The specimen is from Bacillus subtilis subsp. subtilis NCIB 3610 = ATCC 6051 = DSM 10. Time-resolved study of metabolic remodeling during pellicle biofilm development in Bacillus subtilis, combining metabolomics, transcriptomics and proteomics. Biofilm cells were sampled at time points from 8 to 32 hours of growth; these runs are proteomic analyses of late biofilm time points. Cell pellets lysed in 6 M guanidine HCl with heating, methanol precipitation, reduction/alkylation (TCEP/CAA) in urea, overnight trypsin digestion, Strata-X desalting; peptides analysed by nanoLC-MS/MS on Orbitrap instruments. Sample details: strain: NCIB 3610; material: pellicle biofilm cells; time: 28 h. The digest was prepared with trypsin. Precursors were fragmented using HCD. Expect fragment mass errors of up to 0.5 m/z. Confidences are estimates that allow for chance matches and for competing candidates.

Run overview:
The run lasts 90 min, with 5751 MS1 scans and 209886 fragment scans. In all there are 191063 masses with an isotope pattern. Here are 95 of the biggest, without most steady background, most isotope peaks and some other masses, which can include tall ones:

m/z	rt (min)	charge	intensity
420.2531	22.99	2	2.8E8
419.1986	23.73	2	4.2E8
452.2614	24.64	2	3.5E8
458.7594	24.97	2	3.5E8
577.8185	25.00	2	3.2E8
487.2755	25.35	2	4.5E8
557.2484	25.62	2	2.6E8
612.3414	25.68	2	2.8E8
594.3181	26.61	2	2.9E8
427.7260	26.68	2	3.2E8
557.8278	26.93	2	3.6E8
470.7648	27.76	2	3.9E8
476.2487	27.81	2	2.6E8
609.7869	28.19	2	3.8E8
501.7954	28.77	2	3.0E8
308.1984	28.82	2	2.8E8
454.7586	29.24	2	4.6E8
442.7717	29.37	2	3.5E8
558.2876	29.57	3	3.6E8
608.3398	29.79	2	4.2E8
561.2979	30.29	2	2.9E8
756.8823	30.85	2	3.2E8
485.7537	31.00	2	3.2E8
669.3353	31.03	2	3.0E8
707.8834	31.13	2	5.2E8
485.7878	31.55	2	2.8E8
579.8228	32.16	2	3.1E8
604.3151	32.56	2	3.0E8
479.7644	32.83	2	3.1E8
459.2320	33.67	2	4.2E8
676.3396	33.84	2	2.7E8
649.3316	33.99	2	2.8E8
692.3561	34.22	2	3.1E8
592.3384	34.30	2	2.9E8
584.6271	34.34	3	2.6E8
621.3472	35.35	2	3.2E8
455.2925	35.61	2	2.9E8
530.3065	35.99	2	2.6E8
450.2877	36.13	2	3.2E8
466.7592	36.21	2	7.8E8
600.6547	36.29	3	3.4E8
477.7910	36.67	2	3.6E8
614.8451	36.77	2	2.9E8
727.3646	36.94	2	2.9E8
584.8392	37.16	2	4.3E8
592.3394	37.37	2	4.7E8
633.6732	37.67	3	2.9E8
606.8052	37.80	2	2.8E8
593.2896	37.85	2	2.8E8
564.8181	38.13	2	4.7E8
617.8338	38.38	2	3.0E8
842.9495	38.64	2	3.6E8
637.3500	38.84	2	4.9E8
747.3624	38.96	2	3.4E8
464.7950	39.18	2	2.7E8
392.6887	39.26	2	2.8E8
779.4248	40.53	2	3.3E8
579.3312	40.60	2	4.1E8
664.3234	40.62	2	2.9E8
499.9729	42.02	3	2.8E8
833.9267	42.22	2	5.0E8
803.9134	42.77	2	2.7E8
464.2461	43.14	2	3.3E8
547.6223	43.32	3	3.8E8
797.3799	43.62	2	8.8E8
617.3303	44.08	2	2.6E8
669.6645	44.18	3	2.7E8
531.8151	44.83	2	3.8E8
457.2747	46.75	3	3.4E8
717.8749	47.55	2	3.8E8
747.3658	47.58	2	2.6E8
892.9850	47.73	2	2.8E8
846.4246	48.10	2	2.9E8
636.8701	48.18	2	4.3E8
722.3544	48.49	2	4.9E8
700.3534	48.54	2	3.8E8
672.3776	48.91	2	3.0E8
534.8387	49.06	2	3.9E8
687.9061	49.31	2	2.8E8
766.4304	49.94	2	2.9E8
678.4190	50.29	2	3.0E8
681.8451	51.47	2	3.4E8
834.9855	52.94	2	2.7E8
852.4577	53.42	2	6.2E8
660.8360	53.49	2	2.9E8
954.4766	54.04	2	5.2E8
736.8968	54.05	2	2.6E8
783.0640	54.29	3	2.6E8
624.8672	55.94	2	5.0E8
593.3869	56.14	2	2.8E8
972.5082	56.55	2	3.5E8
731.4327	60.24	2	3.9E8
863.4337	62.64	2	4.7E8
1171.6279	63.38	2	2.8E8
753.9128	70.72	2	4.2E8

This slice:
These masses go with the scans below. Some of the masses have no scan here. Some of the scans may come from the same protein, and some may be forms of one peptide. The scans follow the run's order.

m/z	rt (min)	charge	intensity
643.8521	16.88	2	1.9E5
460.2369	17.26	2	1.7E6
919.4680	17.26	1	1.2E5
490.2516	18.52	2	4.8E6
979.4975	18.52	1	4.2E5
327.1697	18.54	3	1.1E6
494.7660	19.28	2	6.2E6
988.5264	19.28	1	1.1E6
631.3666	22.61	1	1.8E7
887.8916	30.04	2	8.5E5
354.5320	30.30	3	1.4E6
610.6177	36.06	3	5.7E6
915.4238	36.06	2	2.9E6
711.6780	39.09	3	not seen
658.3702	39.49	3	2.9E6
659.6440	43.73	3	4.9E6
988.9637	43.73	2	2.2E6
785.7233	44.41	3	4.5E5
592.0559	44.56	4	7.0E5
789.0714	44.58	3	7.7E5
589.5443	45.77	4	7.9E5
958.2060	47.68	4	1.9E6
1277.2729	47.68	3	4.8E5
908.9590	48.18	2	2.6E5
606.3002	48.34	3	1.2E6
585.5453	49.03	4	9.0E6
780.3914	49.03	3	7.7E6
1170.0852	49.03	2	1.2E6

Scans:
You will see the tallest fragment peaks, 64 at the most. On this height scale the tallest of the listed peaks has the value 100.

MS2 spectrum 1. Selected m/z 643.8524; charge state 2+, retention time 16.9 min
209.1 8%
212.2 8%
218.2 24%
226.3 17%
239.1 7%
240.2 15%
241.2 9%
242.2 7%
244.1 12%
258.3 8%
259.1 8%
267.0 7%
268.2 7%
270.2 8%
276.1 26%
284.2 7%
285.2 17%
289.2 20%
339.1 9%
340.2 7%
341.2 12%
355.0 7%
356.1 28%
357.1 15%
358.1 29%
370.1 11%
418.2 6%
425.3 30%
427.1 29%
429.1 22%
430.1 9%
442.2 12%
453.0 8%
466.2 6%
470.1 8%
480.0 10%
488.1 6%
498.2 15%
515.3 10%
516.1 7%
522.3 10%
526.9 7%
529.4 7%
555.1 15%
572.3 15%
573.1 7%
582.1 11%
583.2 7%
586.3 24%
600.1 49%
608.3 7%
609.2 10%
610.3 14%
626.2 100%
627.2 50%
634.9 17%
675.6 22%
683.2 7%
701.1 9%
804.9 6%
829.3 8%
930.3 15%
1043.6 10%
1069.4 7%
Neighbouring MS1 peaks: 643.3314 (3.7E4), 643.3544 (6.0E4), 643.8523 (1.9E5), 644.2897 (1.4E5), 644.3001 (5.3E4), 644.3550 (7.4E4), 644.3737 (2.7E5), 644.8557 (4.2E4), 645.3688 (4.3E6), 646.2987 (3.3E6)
Peptide candidates:
* DKLTKEPADAAK, near certain, 99%
Source protein: Uncharacterized aminotransferase YhxA (yhxA, P33189)
Peak labels: y2+ = 218.2, b2-H2O+ = 226.3, b2+ = 244.1, y3+ = 289.2, b3-H2O+ = 339.1, y10++ = 522.3, y6+ = 572.3, y6+ 13C = 573.1, b5+ = 586.3, precursor-H2O++ = 634.9, y7-H2O+ = 683.2, y7+ = 701.1, y8+ = 829.3, y9+ = 930.3, y10+ = 1043.6, b10+ = 1069.4

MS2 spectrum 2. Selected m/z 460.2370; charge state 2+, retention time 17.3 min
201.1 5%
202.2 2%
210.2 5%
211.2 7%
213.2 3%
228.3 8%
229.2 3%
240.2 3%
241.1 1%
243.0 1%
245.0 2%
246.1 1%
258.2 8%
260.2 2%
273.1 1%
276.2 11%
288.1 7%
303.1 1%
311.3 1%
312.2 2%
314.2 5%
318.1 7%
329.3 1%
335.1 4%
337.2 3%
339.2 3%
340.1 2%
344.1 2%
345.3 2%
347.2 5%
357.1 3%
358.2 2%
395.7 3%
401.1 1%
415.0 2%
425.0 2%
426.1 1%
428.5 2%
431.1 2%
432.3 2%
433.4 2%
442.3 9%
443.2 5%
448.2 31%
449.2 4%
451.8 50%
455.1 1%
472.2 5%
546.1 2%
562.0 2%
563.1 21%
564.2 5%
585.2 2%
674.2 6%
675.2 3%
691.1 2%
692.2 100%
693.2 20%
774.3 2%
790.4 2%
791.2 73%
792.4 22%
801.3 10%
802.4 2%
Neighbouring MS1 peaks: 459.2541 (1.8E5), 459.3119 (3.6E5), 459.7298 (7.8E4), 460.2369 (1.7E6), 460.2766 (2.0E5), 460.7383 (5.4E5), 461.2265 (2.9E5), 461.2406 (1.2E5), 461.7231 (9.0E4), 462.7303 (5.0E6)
Peptide candidates:
* KVEDIC[Carbamidomethyl]R, near certain, 99%
Source protein: Uncharacterized aminotransferase YhxA (yhxA, P33189)
Peak labels: b2-H2O+ = 210.2, b2-NH3+ = 211.2, b2+ = 228.3, y2-NH3+ = 318.1, y2+ = 335.1, b3-H2O+ = 339.2, b3+ = 357.1, y3+ = 448.2, y3+ 13C = 449.2, b4+ = 472.2, y4+ = 563.1, y4+ 13C = 564.2, y5-H2O+ = 674.2, y5+ = 692.2, y5+ 13C = 693.2, y6+ = 791.2, y6+ 13C = 792.4

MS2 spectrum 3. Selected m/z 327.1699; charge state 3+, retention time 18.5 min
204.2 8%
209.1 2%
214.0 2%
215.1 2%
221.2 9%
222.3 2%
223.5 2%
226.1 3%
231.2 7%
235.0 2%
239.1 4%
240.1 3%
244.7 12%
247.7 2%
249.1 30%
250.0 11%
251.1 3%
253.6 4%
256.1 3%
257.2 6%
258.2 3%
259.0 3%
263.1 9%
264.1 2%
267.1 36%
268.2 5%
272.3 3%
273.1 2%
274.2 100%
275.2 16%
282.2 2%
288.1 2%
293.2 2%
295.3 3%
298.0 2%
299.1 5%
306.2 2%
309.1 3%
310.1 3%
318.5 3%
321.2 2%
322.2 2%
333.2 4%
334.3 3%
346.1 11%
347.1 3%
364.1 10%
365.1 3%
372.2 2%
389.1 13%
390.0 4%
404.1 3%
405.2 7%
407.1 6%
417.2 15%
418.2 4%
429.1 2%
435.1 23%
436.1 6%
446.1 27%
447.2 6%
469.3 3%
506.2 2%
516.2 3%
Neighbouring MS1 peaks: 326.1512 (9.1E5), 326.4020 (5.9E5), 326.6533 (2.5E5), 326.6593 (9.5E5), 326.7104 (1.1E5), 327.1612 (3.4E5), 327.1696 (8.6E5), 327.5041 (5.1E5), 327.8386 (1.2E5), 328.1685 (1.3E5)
Peptide candidates:
* EHPAVGDVR, near certain, 99%
Source protein: Uncharacterized aminotransferase YhxA (yhxA, P33189)
Peak labels: b2-H2O+ = 249.1, b2+ = 267.1, y2+ = 274.2, b3-H2O+ = 346.1, b3+ = 364.1, b3+ 13C = 365.1, y3+ = 389.1, y3+ 13C = 390.0, b4+ = 435.1, b4+ 13C = 436.1, y4+ = 446.1, y4+ 13C = 447.2

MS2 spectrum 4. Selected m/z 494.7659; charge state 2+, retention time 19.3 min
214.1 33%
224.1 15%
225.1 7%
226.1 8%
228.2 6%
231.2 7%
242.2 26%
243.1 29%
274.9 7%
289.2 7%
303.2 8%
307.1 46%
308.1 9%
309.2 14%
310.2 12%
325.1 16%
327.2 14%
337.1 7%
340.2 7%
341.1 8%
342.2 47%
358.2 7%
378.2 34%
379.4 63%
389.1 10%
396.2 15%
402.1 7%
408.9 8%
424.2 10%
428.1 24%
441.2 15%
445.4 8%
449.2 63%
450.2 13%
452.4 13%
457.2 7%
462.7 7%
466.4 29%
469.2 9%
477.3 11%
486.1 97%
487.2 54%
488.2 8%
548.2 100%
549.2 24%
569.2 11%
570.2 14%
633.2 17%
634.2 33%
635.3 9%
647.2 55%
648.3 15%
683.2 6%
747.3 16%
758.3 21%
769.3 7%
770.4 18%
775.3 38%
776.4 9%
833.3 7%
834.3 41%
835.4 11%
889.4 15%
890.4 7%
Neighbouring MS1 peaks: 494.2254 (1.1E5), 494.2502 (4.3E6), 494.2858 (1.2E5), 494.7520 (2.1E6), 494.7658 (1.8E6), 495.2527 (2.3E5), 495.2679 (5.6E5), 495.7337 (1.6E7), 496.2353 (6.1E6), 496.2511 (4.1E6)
Peptide candidates:
* VNQVVAAC[Carbamidomethyl]K, near certain, 99%
Source protein: Uncharacterized aminotransferase YhxA (yhxA, P33189)
Peak labels: b2+ = 214.1, y2-H2O+ = 289.2, y2+ = 307.1, b3-NH3+ = 325.1, b3+ = 342.2, y3+ = 378.2, b4-NH3+ = 424.2, b4+ = 441.2, y8++ = 445.4, y4+ = 449.2, y4+ 13C = 450.2, precursor-H2O++ = 486.1, y5+ = 548.2, y5+ 13C = 549.2, y6+ = 647.2, y6+ 13C = 648.3, y7-NH3+ = 758.3, y7+ = 775.3, y7+ 13C = 776.4, y8+ = 889.4, y8+ 13C = 890.4

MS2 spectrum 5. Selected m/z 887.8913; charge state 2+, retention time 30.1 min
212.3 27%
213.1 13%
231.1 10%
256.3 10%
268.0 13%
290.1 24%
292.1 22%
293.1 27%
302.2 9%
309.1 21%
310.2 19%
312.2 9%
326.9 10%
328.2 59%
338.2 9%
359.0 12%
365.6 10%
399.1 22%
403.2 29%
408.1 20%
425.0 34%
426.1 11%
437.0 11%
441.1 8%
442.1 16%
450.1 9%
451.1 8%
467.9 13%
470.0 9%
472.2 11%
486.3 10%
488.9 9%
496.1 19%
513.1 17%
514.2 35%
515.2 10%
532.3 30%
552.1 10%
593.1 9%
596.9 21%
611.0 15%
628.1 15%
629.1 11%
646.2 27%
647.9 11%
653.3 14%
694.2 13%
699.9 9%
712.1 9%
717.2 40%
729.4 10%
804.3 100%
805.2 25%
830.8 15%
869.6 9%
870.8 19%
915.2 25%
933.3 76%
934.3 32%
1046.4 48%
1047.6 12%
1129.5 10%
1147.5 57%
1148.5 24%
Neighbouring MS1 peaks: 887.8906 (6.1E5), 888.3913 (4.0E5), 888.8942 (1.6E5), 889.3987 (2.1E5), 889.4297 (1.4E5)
Peptide candidates:
* NPDDADTLESANEIDR, near certain, 99%
Source protein: Uncharacterized aminotransferase YhxA (yhxA, P33189)
Peak labels: y2+ = 290.1, b3-H2O+ = 309.1, y3+ = 403.2, b4-NH3+ = 425.0, b4-NH3+ 13C = 426.1, b4+ = 442.1, b5-NH3+ = 496.1, b5+ = 513.1, y4-H2O+ = 514.2, y4+ = 532.3, b6+ = 628.1, y5+ = 646.2, b7-NH3+ = 712.1, y6+ = 717.2, y7+ = 804.3, y7+ 13C = 805.2, y15++ = 830.8, y8+ = 933.3, y8+ 13C = 934.3, y9+ = 1046.4, y9+ 13C = 1047.6, b11+ or y10-H2O+ = 1129.5, y10+ = 1147.5, y10+ 13C = 1148.5

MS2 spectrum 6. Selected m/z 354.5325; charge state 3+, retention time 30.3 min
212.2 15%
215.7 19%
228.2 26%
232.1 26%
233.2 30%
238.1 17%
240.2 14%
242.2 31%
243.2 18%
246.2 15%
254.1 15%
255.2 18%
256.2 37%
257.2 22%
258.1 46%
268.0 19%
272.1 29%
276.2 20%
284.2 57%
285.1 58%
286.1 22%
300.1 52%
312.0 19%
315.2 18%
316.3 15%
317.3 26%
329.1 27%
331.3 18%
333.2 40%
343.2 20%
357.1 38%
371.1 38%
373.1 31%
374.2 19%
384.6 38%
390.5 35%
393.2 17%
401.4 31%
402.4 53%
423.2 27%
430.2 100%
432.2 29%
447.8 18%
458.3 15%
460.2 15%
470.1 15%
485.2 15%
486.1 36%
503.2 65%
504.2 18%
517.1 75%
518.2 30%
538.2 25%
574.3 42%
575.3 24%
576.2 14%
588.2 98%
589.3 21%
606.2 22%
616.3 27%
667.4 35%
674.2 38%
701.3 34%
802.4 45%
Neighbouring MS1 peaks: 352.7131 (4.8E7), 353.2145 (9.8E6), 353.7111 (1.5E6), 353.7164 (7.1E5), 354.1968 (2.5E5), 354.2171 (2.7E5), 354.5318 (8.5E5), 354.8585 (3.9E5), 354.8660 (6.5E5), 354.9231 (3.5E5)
Peptide candidates: unassigned

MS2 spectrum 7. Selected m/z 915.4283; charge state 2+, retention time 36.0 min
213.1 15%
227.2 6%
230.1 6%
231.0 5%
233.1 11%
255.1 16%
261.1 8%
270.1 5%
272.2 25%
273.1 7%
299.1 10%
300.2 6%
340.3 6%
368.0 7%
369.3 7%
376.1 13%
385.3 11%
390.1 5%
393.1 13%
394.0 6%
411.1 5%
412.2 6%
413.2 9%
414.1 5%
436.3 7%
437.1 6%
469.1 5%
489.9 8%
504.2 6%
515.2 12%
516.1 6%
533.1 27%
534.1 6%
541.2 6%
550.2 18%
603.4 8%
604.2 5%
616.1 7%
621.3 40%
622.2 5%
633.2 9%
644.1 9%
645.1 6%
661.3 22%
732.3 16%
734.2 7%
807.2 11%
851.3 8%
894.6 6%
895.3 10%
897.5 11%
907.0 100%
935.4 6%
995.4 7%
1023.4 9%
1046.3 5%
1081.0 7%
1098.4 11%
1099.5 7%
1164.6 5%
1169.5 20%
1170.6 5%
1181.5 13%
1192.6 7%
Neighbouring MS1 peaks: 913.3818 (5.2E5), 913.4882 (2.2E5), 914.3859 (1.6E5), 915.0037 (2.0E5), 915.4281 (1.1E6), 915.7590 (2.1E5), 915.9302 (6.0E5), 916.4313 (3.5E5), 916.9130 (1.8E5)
Peptide candidates:
* RDIFEAYQGEAPYDR, near certain, 99%
Source protein: Uncharacterized aminotransferase YhxA (yhxA, P33189)
Peak labels: b2-NH3+ = 255.1, b2+ = 272.2, b3-NH3+ = 368.0, b3+ = 385.3, y3-NH3+ = 436.3, a4+ = 504.2, b4-NH3+ = 515.2, y4-NH3+ = 533.1, y4-NH3+ 13C = 534.1, y4+ = 550.2, y5-H2O+ = 603.4, y5+ = 621.3, y5+ 13C = 622.2, a5+ = 633.2, b5-NH3+ = 644.1, b5+ = 661.3, b6+ = 732.3, y7+ = 807.2, b7+ = 895.3, y8+ = 935.4, b8+ = 1023.4, y9+ = 1098.4, y9+ 13C = 1099.5, y10+ = 1169.5, y10+ 13C = 1170.6, a10+ = 1181.5, b10-NH3+ = 1192.6

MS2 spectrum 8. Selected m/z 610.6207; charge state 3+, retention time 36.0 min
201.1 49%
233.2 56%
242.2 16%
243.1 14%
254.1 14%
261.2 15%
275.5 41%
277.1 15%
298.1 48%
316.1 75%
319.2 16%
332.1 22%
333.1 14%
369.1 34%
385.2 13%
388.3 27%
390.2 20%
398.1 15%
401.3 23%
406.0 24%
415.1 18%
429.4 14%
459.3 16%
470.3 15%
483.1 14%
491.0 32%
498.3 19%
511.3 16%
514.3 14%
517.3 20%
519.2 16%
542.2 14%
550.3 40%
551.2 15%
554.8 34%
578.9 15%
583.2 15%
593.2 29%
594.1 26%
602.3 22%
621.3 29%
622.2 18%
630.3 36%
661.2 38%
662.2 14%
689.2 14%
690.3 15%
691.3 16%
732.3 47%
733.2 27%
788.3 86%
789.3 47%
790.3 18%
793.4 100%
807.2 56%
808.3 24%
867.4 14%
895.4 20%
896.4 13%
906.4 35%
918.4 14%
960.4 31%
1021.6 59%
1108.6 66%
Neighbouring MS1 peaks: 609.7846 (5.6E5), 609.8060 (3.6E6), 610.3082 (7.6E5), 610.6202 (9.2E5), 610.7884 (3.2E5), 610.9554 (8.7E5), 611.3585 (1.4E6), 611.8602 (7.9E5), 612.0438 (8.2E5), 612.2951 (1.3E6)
The same neutral mass as scan 7, in a different charge state and at about the same time. Recurring here: scan 7's b3+, b5+, b6+, b7+, y5+ and y7+.
Peptide candidates:
* RDIFEAYQGEAPYDR, near certain, 99%
Source protein: Uncharacterized aminotransferase YhxA (yhxA, P33189)
Peak labels: b2-H2O+ = 254.1, y4++ = 275.5, b3+ = 385.2, y8-H2O++ = 459.3, y5+ = 621.3, b5+ = 661.2, b5+ 13C = 662.2, b12++ = 689.2, b6+ = 732.3, y7+ = 807.2, y7+ 13C = 808.3, b7+ = 895.4, b7+ 13C = 896.4

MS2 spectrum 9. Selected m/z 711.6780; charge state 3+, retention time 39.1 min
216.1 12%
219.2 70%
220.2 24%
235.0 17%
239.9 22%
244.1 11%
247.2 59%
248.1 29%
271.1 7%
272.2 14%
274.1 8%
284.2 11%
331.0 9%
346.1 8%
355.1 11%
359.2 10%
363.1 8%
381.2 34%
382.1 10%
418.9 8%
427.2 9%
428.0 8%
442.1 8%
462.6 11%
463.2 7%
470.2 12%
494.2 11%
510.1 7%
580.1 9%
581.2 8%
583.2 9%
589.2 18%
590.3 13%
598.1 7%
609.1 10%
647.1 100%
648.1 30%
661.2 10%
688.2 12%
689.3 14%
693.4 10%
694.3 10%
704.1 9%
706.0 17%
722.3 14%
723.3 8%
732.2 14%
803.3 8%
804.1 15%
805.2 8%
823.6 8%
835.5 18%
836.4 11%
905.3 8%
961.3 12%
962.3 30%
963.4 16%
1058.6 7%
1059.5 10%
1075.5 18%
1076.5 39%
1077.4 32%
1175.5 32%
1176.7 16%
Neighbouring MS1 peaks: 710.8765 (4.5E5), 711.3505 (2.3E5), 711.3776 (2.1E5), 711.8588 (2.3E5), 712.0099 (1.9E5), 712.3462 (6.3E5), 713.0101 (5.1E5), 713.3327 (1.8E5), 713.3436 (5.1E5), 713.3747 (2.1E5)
Against scan 7, the neutral mass is about 303.17 Da heavier. Shared peaks include that scan's b2+, b5+ and b6+.
Peptide candidates:
* RDIFEAYQGEAPYDRFR, very likely, 90%
Source protein: Uncharacterized aminotransferase YhxA (yhxA, P33189)
Peak labels: y3++ = 239.9, a2+ = 244.1, b2+ = 272.2, y6++ = 427.2, y7++ = 463.2, b5+ = 661.2, b12++ = 689.3, precursor-H2O+++ = 706.0, b6+ = 732.2, y6-H2O+ = 835.5, y6-H2O+ 13C = 836.4

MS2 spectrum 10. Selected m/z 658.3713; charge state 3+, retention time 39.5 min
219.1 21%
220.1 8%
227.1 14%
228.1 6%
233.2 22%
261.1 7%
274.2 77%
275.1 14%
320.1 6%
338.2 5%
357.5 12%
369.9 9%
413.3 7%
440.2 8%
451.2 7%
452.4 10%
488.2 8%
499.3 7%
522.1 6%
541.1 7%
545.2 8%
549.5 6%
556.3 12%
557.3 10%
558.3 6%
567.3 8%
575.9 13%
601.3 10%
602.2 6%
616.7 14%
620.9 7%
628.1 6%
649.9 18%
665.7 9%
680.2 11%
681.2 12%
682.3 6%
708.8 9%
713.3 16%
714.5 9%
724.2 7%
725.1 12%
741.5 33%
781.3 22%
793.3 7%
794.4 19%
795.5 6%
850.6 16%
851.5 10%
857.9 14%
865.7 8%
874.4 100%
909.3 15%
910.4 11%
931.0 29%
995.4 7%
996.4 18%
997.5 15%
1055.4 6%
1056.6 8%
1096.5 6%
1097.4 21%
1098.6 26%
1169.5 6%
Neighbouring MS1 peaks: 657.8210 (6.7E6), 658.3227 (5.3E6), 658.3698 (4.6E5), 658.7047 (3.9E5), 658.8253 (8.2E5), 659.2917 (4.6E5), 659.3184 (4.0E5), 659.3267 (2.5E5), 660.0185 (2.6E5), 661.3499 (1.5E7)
Peptide candidates:
* LLGELQALREHPAVGDVR, near certain, 99%
Source protein: Uncharacterized aminotransferase YhxA (yhxA, P33189)
Peak labels: b2+ = 227.1, y2+ = 274.2, y7++ = 357.5, b4+ = 413.3, y5+ = 545.2, y17+++ = 620.9, y7+ = 713.3, y13++ = 724.2, y14++ = 781.3, y8+ or b16++ = 850.6, y16++ = 874.4, y17++ = 931.0

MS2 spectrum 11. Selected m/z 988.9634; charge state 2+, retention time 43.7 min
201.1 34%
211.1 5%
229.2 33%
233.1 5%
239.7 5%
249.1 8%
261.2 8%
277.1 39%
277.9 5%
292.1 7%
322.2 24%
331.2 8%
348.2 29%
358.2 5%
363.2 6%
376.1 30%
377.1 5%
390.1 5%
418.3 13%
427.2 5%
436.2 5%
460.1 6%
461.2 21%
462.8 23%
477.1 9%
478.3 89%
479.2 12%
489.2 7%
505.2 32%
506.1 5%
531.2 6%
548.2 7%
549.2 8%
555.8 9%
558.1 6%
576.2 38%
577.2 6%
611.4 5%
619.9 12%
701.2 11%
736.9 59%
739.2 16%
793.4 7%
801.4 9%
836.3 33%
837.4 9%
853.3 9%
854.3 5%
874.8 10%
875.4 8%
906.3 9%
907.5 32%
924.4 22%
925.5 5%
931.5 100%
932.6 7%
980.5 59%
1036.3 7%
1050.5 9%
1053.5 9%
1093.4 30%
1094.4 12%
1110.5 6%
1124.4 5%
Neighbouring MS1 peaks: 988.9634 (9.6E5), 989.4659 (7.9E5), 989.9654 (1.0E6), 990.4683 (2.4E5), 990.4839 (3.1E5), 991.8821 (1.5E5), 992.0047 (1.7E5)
Peptide candidates:
* DIFEAYQGEAPYDRFR, near certain, 99%
Source protein: Uncharacterized aminotransferase YhxA (yhxA, P33189)
Peak labels: a2+ = 201.1, b2-H2O+ = 211.1, b2+ = 229.2, y2+ = 322.2, a3+ = 348.2, b3-H2O+ = 358.2, b3+ = 376.1, b3+ 13C = 377.1, y3-NH3+ = 461.2, y3+ = 478.3, y3+ 13C = 479.2, b4+ = 505.2, b4+ 13C = 506.1, a5+ = 548.2, y9++ = 555.8, b5-H2O+ = 558.1, b5+ = 576.2, b5+ 13C = 577.2, y10++ = 619.9, y11++ = 701.2, y12++ = 736.9, b6+ = 739.2, y13++ = 801.4, y6+ = 853.3, y6+ 13C = 854.3, b8-H2O+ = 906.3, y7+ = 924.4, y7+ 13C = 925.5, y15++ = 931.5, y8+ = 1053.5, y9-NH3+ = 1093.4, y9-NH3+ 13C = 1094.4, y9+ = 1110.5, b10+ = 1124.4

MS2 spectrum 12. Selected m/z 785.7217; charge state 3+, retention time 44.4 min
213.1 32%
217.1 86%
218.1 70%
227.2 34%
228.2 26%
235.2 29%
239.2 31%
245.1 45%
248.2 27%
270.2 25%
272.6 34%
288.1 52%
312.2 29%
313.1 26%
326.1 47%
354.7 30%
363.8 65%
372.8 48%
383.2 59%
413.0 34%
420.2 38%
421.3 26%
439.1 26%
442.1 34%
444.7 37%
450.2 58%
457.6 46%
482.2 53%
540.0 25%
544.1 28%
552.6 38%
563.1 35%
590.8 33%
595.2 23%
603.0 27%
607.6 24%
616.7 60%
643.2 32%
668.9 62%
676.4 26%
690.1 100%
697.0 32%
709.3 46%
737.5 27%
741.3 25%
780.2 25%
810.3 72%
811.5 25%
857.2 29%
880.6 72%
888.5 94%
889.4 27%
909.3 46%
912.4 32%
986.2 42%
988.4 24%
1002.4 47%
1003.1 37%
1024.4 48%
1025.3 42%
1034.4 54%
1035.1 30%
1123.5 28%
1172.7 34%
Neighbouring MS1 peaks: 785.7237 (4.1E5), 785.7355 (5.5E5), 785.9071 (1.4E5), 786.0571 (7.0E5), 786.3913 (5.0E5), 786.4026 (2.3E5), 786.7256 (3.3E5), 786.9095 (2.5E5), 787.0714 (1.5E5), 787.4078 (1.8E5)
Peptide candidates:
* TGEPFGFM[Oxidation]HYGVKPDIITMAK, near certain, 99%
Source protein: Uncharacterized aminotransferase YhxA (yhxA, P33189)
Peak labels: b3-H2O+ = 270.2, b3+ = 288.1, y10+++ = 372.8, y4+ = 450.2, y5+ = 563.1, y12++ = 668.9, y6+ = 676.4, y18+++ = 690.1, y14++ = 810.3, y8+ = 888.5, y8+ 13C = 889.4, y16++ = 912.4, y17++ = 986.2, y18++ = 1034.4, y11+ = 1172.7

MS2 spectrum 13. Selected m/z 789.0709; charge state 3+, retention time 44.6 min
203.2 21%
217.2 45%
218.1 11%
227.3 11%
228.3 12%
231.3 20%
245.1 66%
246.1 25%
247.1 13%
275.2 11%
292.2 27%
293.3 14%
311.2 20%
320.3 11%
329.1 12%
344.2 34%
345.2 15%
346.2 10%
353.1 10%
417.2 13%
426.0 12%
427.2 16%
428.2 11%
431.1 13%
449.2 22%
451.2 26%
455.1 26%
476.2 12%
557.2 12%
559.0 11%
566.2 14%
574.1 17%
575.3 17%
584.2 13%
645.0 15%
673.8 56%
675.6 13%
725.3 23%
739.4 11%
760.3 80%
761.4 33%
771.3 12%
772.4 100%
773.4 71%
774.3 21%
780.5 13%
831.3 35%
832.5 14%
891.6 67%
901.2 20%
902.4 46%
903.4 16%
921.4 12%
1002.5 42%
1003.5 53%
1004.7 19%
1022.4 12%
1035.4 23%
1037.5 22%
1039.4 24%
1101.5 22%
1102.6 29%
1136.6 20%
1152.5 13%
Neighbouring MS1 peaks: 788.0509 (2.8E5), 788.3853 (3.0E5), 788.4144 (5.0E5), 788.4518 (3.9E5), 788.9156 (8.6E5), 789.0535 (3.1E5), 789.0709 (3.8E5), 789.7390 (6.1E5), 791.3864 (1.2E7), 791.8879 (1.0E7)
Peptide candidates:
* YKYEPLSQGFLHAAPPDIYR, near certain, 99%
Source protein: Uncharacterized aminotransferase YhxA (yhxA, P33189)
Peak labels: b3++ = 228.3, a3+ = 427.2, y3+ = 451.2, b3+ = 455.1, y4+ or b4-H2O+ = 566.2, b4+ = 584.2, y6+ = 760.3, y6+ 13C = 761.4, y7+ = 831.3, y7+ 13C = 832.5, y16++ = 891.6, y8+ = 902.4, y8+ 13C = 903.4, y9-NH3+ = 1022.4, y18++ = 1037.5, y9+ = 1039.4, y19++ = 1101.5, y10+ = 1152.5

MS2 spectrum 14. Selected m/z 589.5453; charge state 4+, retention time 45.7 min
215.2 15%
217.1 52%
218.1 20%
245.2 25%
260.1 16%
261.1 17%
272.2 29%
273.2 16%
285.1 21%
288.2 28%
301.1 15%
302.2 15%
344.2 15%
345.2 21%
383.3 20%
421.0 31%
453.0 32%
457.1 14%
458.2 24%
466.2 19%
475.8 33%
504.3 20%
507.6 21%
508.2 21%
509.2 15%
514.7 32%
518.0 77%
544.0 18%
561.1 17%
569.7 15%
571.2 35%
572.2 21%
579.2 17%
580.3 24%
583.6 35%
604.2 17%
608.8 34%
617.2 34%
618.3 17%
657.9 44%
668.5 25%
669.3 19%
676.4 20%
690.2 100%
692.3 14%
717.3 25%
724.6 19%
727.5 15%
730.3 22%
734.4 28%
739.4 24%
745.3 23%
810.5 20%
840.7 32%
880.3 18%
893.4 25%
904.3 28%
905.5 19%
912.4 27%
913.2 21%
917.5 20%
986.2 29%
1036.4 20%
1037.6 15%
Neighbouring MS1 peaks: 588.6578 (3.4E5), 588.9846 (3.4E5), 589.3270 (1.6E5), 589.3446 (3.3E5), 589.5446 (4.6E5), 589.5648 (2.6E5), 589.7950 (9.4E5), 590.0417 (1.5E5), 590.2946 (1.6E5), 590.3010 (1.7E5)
Same neutral mass as scan 12, in a different charge state. A modification may sit on another residue here, which would move the fragments between the two sites. Shared peaks include that scan's b3+, y14++, y16++, y17++ and y18+++.
Peptide candidates:
* TGEPFGFMHYGVKPDIITM[Oxidation]AK, near certain, 98%
Source protein: Uncharacterized aminotransferase YhxA (yhxA, P33189)
Peak labels: a3+ = 260.1, b3+ = 288.2, y8++ = 453.0, y4+ = 466.2, b6-H2O+ = 571.2, y5+ = 579.2, y16+++ = 608.8, y17+++ = 657.9, y12++ = 676.4, y18+++ = 690.2, y6+ = 692.3, y13++ = 745.3, y14++ = 810.5, y8+ = 904.3, y8+ 13C = 905.5, y16++ = 912.4, y17++ = 986.2

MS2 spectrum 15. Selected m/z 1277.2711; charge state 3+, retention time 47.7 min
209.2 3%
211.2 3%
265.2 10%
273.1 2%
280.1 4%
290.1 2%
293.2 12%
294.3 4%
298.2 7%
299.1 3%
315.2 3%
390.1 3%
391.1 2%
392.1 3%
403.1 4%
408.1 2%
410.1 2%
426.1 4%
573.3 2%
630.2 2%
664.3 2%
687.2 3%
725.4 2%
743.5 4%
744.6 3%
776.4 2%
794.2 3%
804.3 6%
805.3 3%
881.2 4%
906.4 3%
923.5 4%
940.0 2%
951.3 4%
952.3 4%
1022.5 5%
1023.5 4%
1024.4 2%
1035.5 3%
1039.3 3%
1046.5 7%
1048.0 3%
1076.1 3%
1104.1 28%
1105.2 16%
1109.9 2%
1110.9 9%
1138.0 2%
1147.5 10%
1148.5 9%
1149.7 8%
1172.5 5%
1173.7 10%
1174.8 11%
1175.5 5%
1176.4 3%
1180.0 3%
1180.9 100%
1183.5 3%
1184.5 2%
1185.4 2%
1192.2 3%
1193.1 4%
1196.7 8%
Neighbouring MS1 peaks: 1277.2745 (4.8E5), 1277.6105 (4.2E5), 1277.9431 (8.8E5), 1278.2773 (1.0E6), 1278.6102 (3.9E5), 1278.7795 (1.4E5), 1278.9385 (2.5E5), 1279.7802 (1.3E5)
Compared with scan 5, the neutral mass is about 2055.02 Da heavier. Recurring here: scan 5's y2+, y3+, y7+, y9+ and y10+.
Peptide candidates:
* YEPLSQGFLHAAPPDIYRNPDDADTLESANEIDR, very likely, 90%
Source protein: Uncharacterized aminotransferase YhxA (yhxA, P33189)
Peak labels: a2+ = 265.2, y2-NH3+ = 273.1, y2+ = 290.1, b2+ = 293.2, b3+ = 390.1, y3+ = 403.1, y7+ = 804.3, y7+ 13C = 805.3, b9+ = 1035.5, y9+ = 1046.5, y19++ = 1104.1, y10+ = 1147.5, b10+ = 1172.5, b32+++ = 1180.9

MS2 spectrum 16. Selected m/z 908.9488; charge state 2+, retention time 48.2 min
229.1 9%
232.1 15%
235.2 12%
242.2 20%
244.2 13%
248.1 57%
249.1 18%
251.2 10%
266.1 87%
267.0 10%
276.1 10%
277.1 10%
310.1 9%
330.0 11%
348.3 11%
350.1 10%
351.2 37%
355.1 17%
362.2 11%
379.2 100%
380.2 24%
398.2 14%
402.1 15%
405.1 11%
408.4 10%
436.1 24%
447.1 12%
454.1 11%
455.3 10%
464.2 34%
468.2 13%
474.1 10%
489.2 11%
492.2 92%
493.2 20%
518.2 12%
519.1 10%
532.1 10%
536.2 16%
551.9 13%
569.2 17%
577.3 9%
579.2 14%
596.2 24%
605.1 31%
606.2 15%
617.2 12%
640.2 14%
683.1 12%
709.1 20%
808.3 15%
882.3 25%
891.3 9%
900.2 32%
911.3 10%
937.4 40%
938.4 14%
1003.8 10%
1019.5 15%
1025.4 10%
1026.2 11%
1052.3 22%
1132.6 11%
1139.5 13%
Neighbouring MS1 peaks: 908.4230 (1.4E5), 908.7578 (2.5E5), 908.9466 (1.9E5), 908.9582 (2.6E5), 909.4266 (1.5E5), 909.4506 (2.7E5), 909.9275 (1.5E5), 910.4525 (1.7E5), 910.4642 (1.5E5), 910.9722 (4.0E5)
Peptide candidates:
* HGALLIC[Carbamidomethyl]DEVIC[Carbamidomethyl]GFGR, near certain, 98%
Source protein: Uncharacterized aminotransferase YhxA (yhxA, P33189)
Peak labels: y2+ = 232.1, b3-H2O+ = 248.1, b3+ = 266.1, a4+ = 351.2, y3+ or b4+ = 379.2, y4+ = 436.1, a5+ = 464.2, b5-H2O+ = 474.1, b5+ = 492.2, b5+ 13C = 493.2, a6+ = 577.3, y5-NH3+ = 579.2, y5+ = 596.2, b6+ = 605.1, b6+ 13C = 606.2, y6+ = 709.1, y7+ = 808.3, precursor-H2O++ = 900.2, y8+ = 937.4, y8+ 13C = 938.4, y9+ = 1052.3

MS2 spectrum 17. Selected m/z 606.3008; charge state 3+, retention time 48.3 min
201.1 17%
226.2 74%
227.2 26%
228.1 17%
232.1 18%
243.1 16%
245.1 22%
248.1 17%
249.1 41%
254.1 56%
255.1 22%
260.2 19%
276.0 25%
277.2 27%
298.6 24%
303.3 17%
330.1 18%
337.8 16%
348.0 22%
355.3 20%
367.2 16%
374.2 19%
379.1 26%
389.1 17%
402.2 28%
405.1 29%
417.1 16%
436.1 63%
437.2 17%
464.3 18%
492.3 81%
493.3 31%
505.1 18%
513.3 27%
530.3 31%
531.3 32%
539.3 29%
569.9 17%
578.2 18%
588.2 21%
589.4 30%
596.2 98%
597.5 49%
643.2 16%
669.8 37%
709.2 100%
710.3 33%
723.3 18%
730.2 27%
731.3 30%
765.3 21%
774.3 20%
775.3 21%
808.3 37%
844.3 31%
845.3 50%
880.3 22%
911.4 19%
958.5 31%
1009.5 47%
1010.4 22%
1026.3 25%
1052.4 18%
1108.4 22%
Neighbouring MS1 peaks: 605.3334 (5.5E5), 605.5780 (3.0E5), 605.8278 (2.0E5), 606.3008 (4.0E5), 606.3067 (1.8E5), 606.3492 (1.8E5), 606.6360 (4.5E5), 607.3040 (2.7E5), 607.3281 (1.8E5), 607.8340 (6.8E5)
The same neutral mass as scan 16, at another charge and at about the same time. Shared peaks include scan 16's b5+, y2+, y4+, y5+, y6+, y7+ and y9+.
Peptide candidates:
* HGALLIC[Carbamidomethyl]DEVIC[Carbamidomethyl]GFGR, near certain, 99%
Source protein: Uncharacterized aminotransferase YhxA (yhxA, P33189)
Peak labels: y2+ = 232.1, y5++ = 298.6, b6++ = 303.3, y6++ = 355.3, y3+ or b4+ = 379.1, y4+ = 436.1, y4+ 13C = 437.2, a5+ = 464.3, b5+ = 492.3, b5+ 13C = 493.3, b9++ = 505.1, y5-H2O+ = 578.2, y5+ = 596.2, y6+ = 709.2, y6+ 13C = 710.3, b7+ = 765.3, y7+ = 808.3, b8+ = 880.3, b9+ = 1009.5, b9+ 13C = 1010.4, y9+ = 1052.4, b10+ = 1108.4

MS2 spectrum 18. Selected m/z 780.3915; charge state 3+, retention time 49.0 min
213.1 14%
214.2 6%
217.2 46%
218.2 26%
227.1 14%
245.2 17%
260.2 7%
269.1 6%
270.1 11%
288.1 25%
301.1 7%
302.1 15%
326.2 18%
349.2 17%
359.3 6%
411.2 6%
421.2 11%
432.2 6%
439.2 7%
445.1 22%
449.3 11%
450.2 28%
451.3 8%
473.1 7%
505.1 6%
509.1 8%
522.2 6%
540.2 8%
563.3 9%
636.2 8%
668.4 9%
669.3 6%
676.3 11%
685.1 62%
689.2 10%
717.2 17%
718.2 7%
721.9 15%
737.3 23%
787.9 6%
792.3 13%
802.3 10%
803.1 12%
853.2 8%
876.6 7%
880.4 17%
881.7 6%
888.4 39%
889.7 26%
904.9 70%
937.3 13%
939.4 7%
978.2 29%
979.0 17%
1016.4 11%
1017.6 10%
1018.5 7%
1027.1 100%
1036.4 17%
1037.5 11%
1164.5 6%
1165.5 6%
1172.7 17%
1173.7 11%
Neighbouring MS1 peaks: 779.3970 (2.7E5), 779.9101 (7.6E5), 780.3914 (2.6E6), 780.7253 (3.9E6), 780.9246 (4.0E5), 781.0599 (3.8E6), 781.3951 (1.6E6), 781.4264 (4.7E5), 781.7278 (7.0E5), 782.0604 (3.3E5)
Against scan 12, the neutral mass is about 15.99 Da lighter. Shared peaks include that scan's b3+, y4+, y5+, y6+, y8+ and y11+. Shifted by that mass, divided by the ion's charge: that scan's y14++ to 802.3, y16++ to 904.9, y17++ to 978.2, y18+++ to 685.1.
Peptide candidates:
* TGEPFGFMHYGVKPDIITMAK, near certain, 99%
Source protein: Uncharacterized aminotransferase YhxA (yhxA, P33189)
Peak labels: y2+ = 218.2, a3+ = 260.2, b3-H2O+ = 270.1, b3+ = 288.1, y3+ = 349.2, y4-H2O+ = 432.2, y4+ = 450.2, y4+ 13C = 451.3, y5+ = 563.3, y12++ = 668.4, y6+ = 676.3, y18+++ = 685.1, y13++ = 737.3, y14++ = 802.3, b16-NH3++ or b16-H2O++ = 880.4, y8+ = 888.4, y16++ = 904.9, y17++ = 978.2, y11+ = 1172.7, y11+ 13C = 1173.7

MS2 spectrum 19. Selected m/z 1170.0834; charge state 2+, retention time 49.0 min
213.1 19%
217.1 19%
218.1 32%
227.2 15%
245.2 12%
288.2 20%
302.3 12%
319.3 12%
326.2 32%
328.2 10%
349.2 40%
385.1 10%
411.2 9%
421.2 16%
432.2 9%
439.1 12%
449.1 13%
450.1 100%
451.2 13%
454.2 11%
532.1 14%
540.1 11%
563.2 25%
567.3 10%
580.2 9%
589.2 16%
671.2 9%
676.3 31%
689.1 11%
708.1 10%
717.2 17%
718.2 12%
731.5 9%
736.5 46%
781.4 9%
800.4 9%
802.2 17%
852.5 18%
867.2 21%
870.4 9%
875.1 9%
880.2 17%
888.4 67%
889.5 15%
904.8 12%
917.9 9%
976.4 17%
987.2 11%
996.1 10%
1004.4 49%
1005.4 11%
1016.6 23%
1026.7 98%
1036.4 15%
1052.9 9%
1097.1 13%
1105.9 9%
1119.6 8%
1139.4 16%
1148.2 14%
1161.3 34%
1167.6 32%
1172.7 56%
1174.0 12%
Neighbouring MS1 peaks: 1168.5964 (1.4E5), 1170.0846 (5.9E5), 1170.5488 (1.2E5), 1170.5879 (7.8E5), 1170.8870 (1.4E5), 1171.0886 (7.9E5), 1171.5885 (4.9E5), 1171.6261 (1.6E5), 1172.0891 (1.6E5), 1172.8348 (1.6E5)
Same neutral mass as scan 18, in a different charge state and at about the same time. Recurring here: scan 18's b3+, y2+, y3+, y4+, y5+, y6+, y8+ and y11+.
Peptide candidates:
* TGEPFGFMHYGVKPDIITMAK, near certain, 99%
Source protein: Uncharacterized aminotransferase YhxA (yhxA, P33189)
Peak labels: y2+ = 218.1, b3+ = 288.2, y3+ = 349.2, b4+ = 385.1, y4-H2O+ = 432.2, y4+ = 450.1, y4+ 13C = 451.2, b5+ = 532.1, y5+ = 563.2, b6+ = 589.2, y6+ = 676.3, b7+ = 736.5, b8+ = 867.2, y8-H2O+ = 870.4, y8+ = 888.4, y8+ 13C = 889.5, a9+ = 976.4, b9+ = 1004.4, b9+ 13C = 1005.4, y9+ = 1016.6, y18++ = 1026.7, y20++ = 1119.6, precursor-H2O++ = 1161.3, b10+ = 1167.6, y11+ = 1172.7

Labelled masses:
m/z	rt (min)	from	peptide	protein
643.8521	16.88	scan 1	DKLTKEPADAAK	yhxA
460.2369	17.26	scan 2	KVEDIC[Carbamidomethyl]R	yhxA
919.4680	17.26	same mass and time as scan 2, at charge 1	KVEDIC[Carbamidomethyl]R	yhxA
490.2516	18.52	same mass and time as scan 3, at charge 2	EHPAVGDVR	yhxA
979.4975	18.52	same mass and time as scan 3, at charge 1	EHPAVGDVR	yhxA
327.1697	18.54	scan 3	EHPAVGDVR	yhxA
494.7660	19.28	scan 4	VNQVVAAC[Carbamidomethyl]K	yhxA
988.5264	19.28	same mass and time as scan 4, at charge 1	VNQVVAAC[Carbamidomethyl]K	yhxA
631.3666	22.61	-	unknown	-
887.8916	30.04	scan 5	NPDDADTLESANEIDR	yhxA
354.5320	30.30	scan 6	unknown	-
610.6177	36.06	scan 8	RDIFEAYQGEAPYDR	yhxA
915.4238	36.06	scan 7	RDIFEAYQGEAPYDR	yhxA
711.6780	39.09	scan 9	RDIFEAYQGEAPYDRFR	yhxA
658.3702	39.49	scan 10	LLGELQALREHPAVGDVR	yhxA
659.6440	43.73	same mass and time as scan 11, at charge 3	DIFEAYQGEAPYDRFR	yhxA
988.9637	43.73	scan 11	DIFEAYQGEAPYDRFR	yhxA
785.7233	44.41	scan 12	TGEPFGFM[Oxidation]HYGVKPDIITMAK	yhxA
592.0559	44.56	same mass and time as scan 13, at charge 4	YKYEPLSQGFLHAAPPDIYR	yhxA
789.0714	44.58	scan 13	YKYEPLSQGFLHAAPPDIYR	yhxA
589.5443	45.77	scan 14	TGEPFGFMHYGVKPDIITM[Oxidation]AK	yhxA
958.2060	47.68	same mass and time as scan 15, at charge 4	YEPLSQGFLHAAPPDIYRNPDDADTLESANEIDR	yhxA
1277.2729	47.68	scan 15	YEPLSQGFLHAAPPDIYRNPDDADTLESANEIDR	yhxA
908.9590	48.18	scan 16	HGALLIC[Carbamidomethyl]DEVIC[Carbamidomethyl]GFGR	yhxA
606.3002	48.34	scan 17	HGALLIC[Carbamidomethyl]DEVIC[Carbamidomethyl]GFGR	yhxA
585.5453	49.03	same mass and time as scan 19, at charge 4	TGEPFGFMHYGVKPDIITMAK	yhxA
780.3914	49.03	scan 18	TGEPFGFMHYGVKPDIITMAK	yhxA
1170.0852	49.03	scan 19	TGEPFGFMHYGVKPDIITMAK	yhxA

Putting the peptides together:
- Scans 1, 2, 3, 4, 5, 7, 8, 9, 10, 11, 12, 13, 14, 15, 16, 17, 18 and 19: 13 peptides of Uncharacterized aminotransferase YhxA (yhxA, P33189). These scans cover residues 170-205, 239-245, 247-283, 299-315, 353-370 and 383-403 of its 450 residues.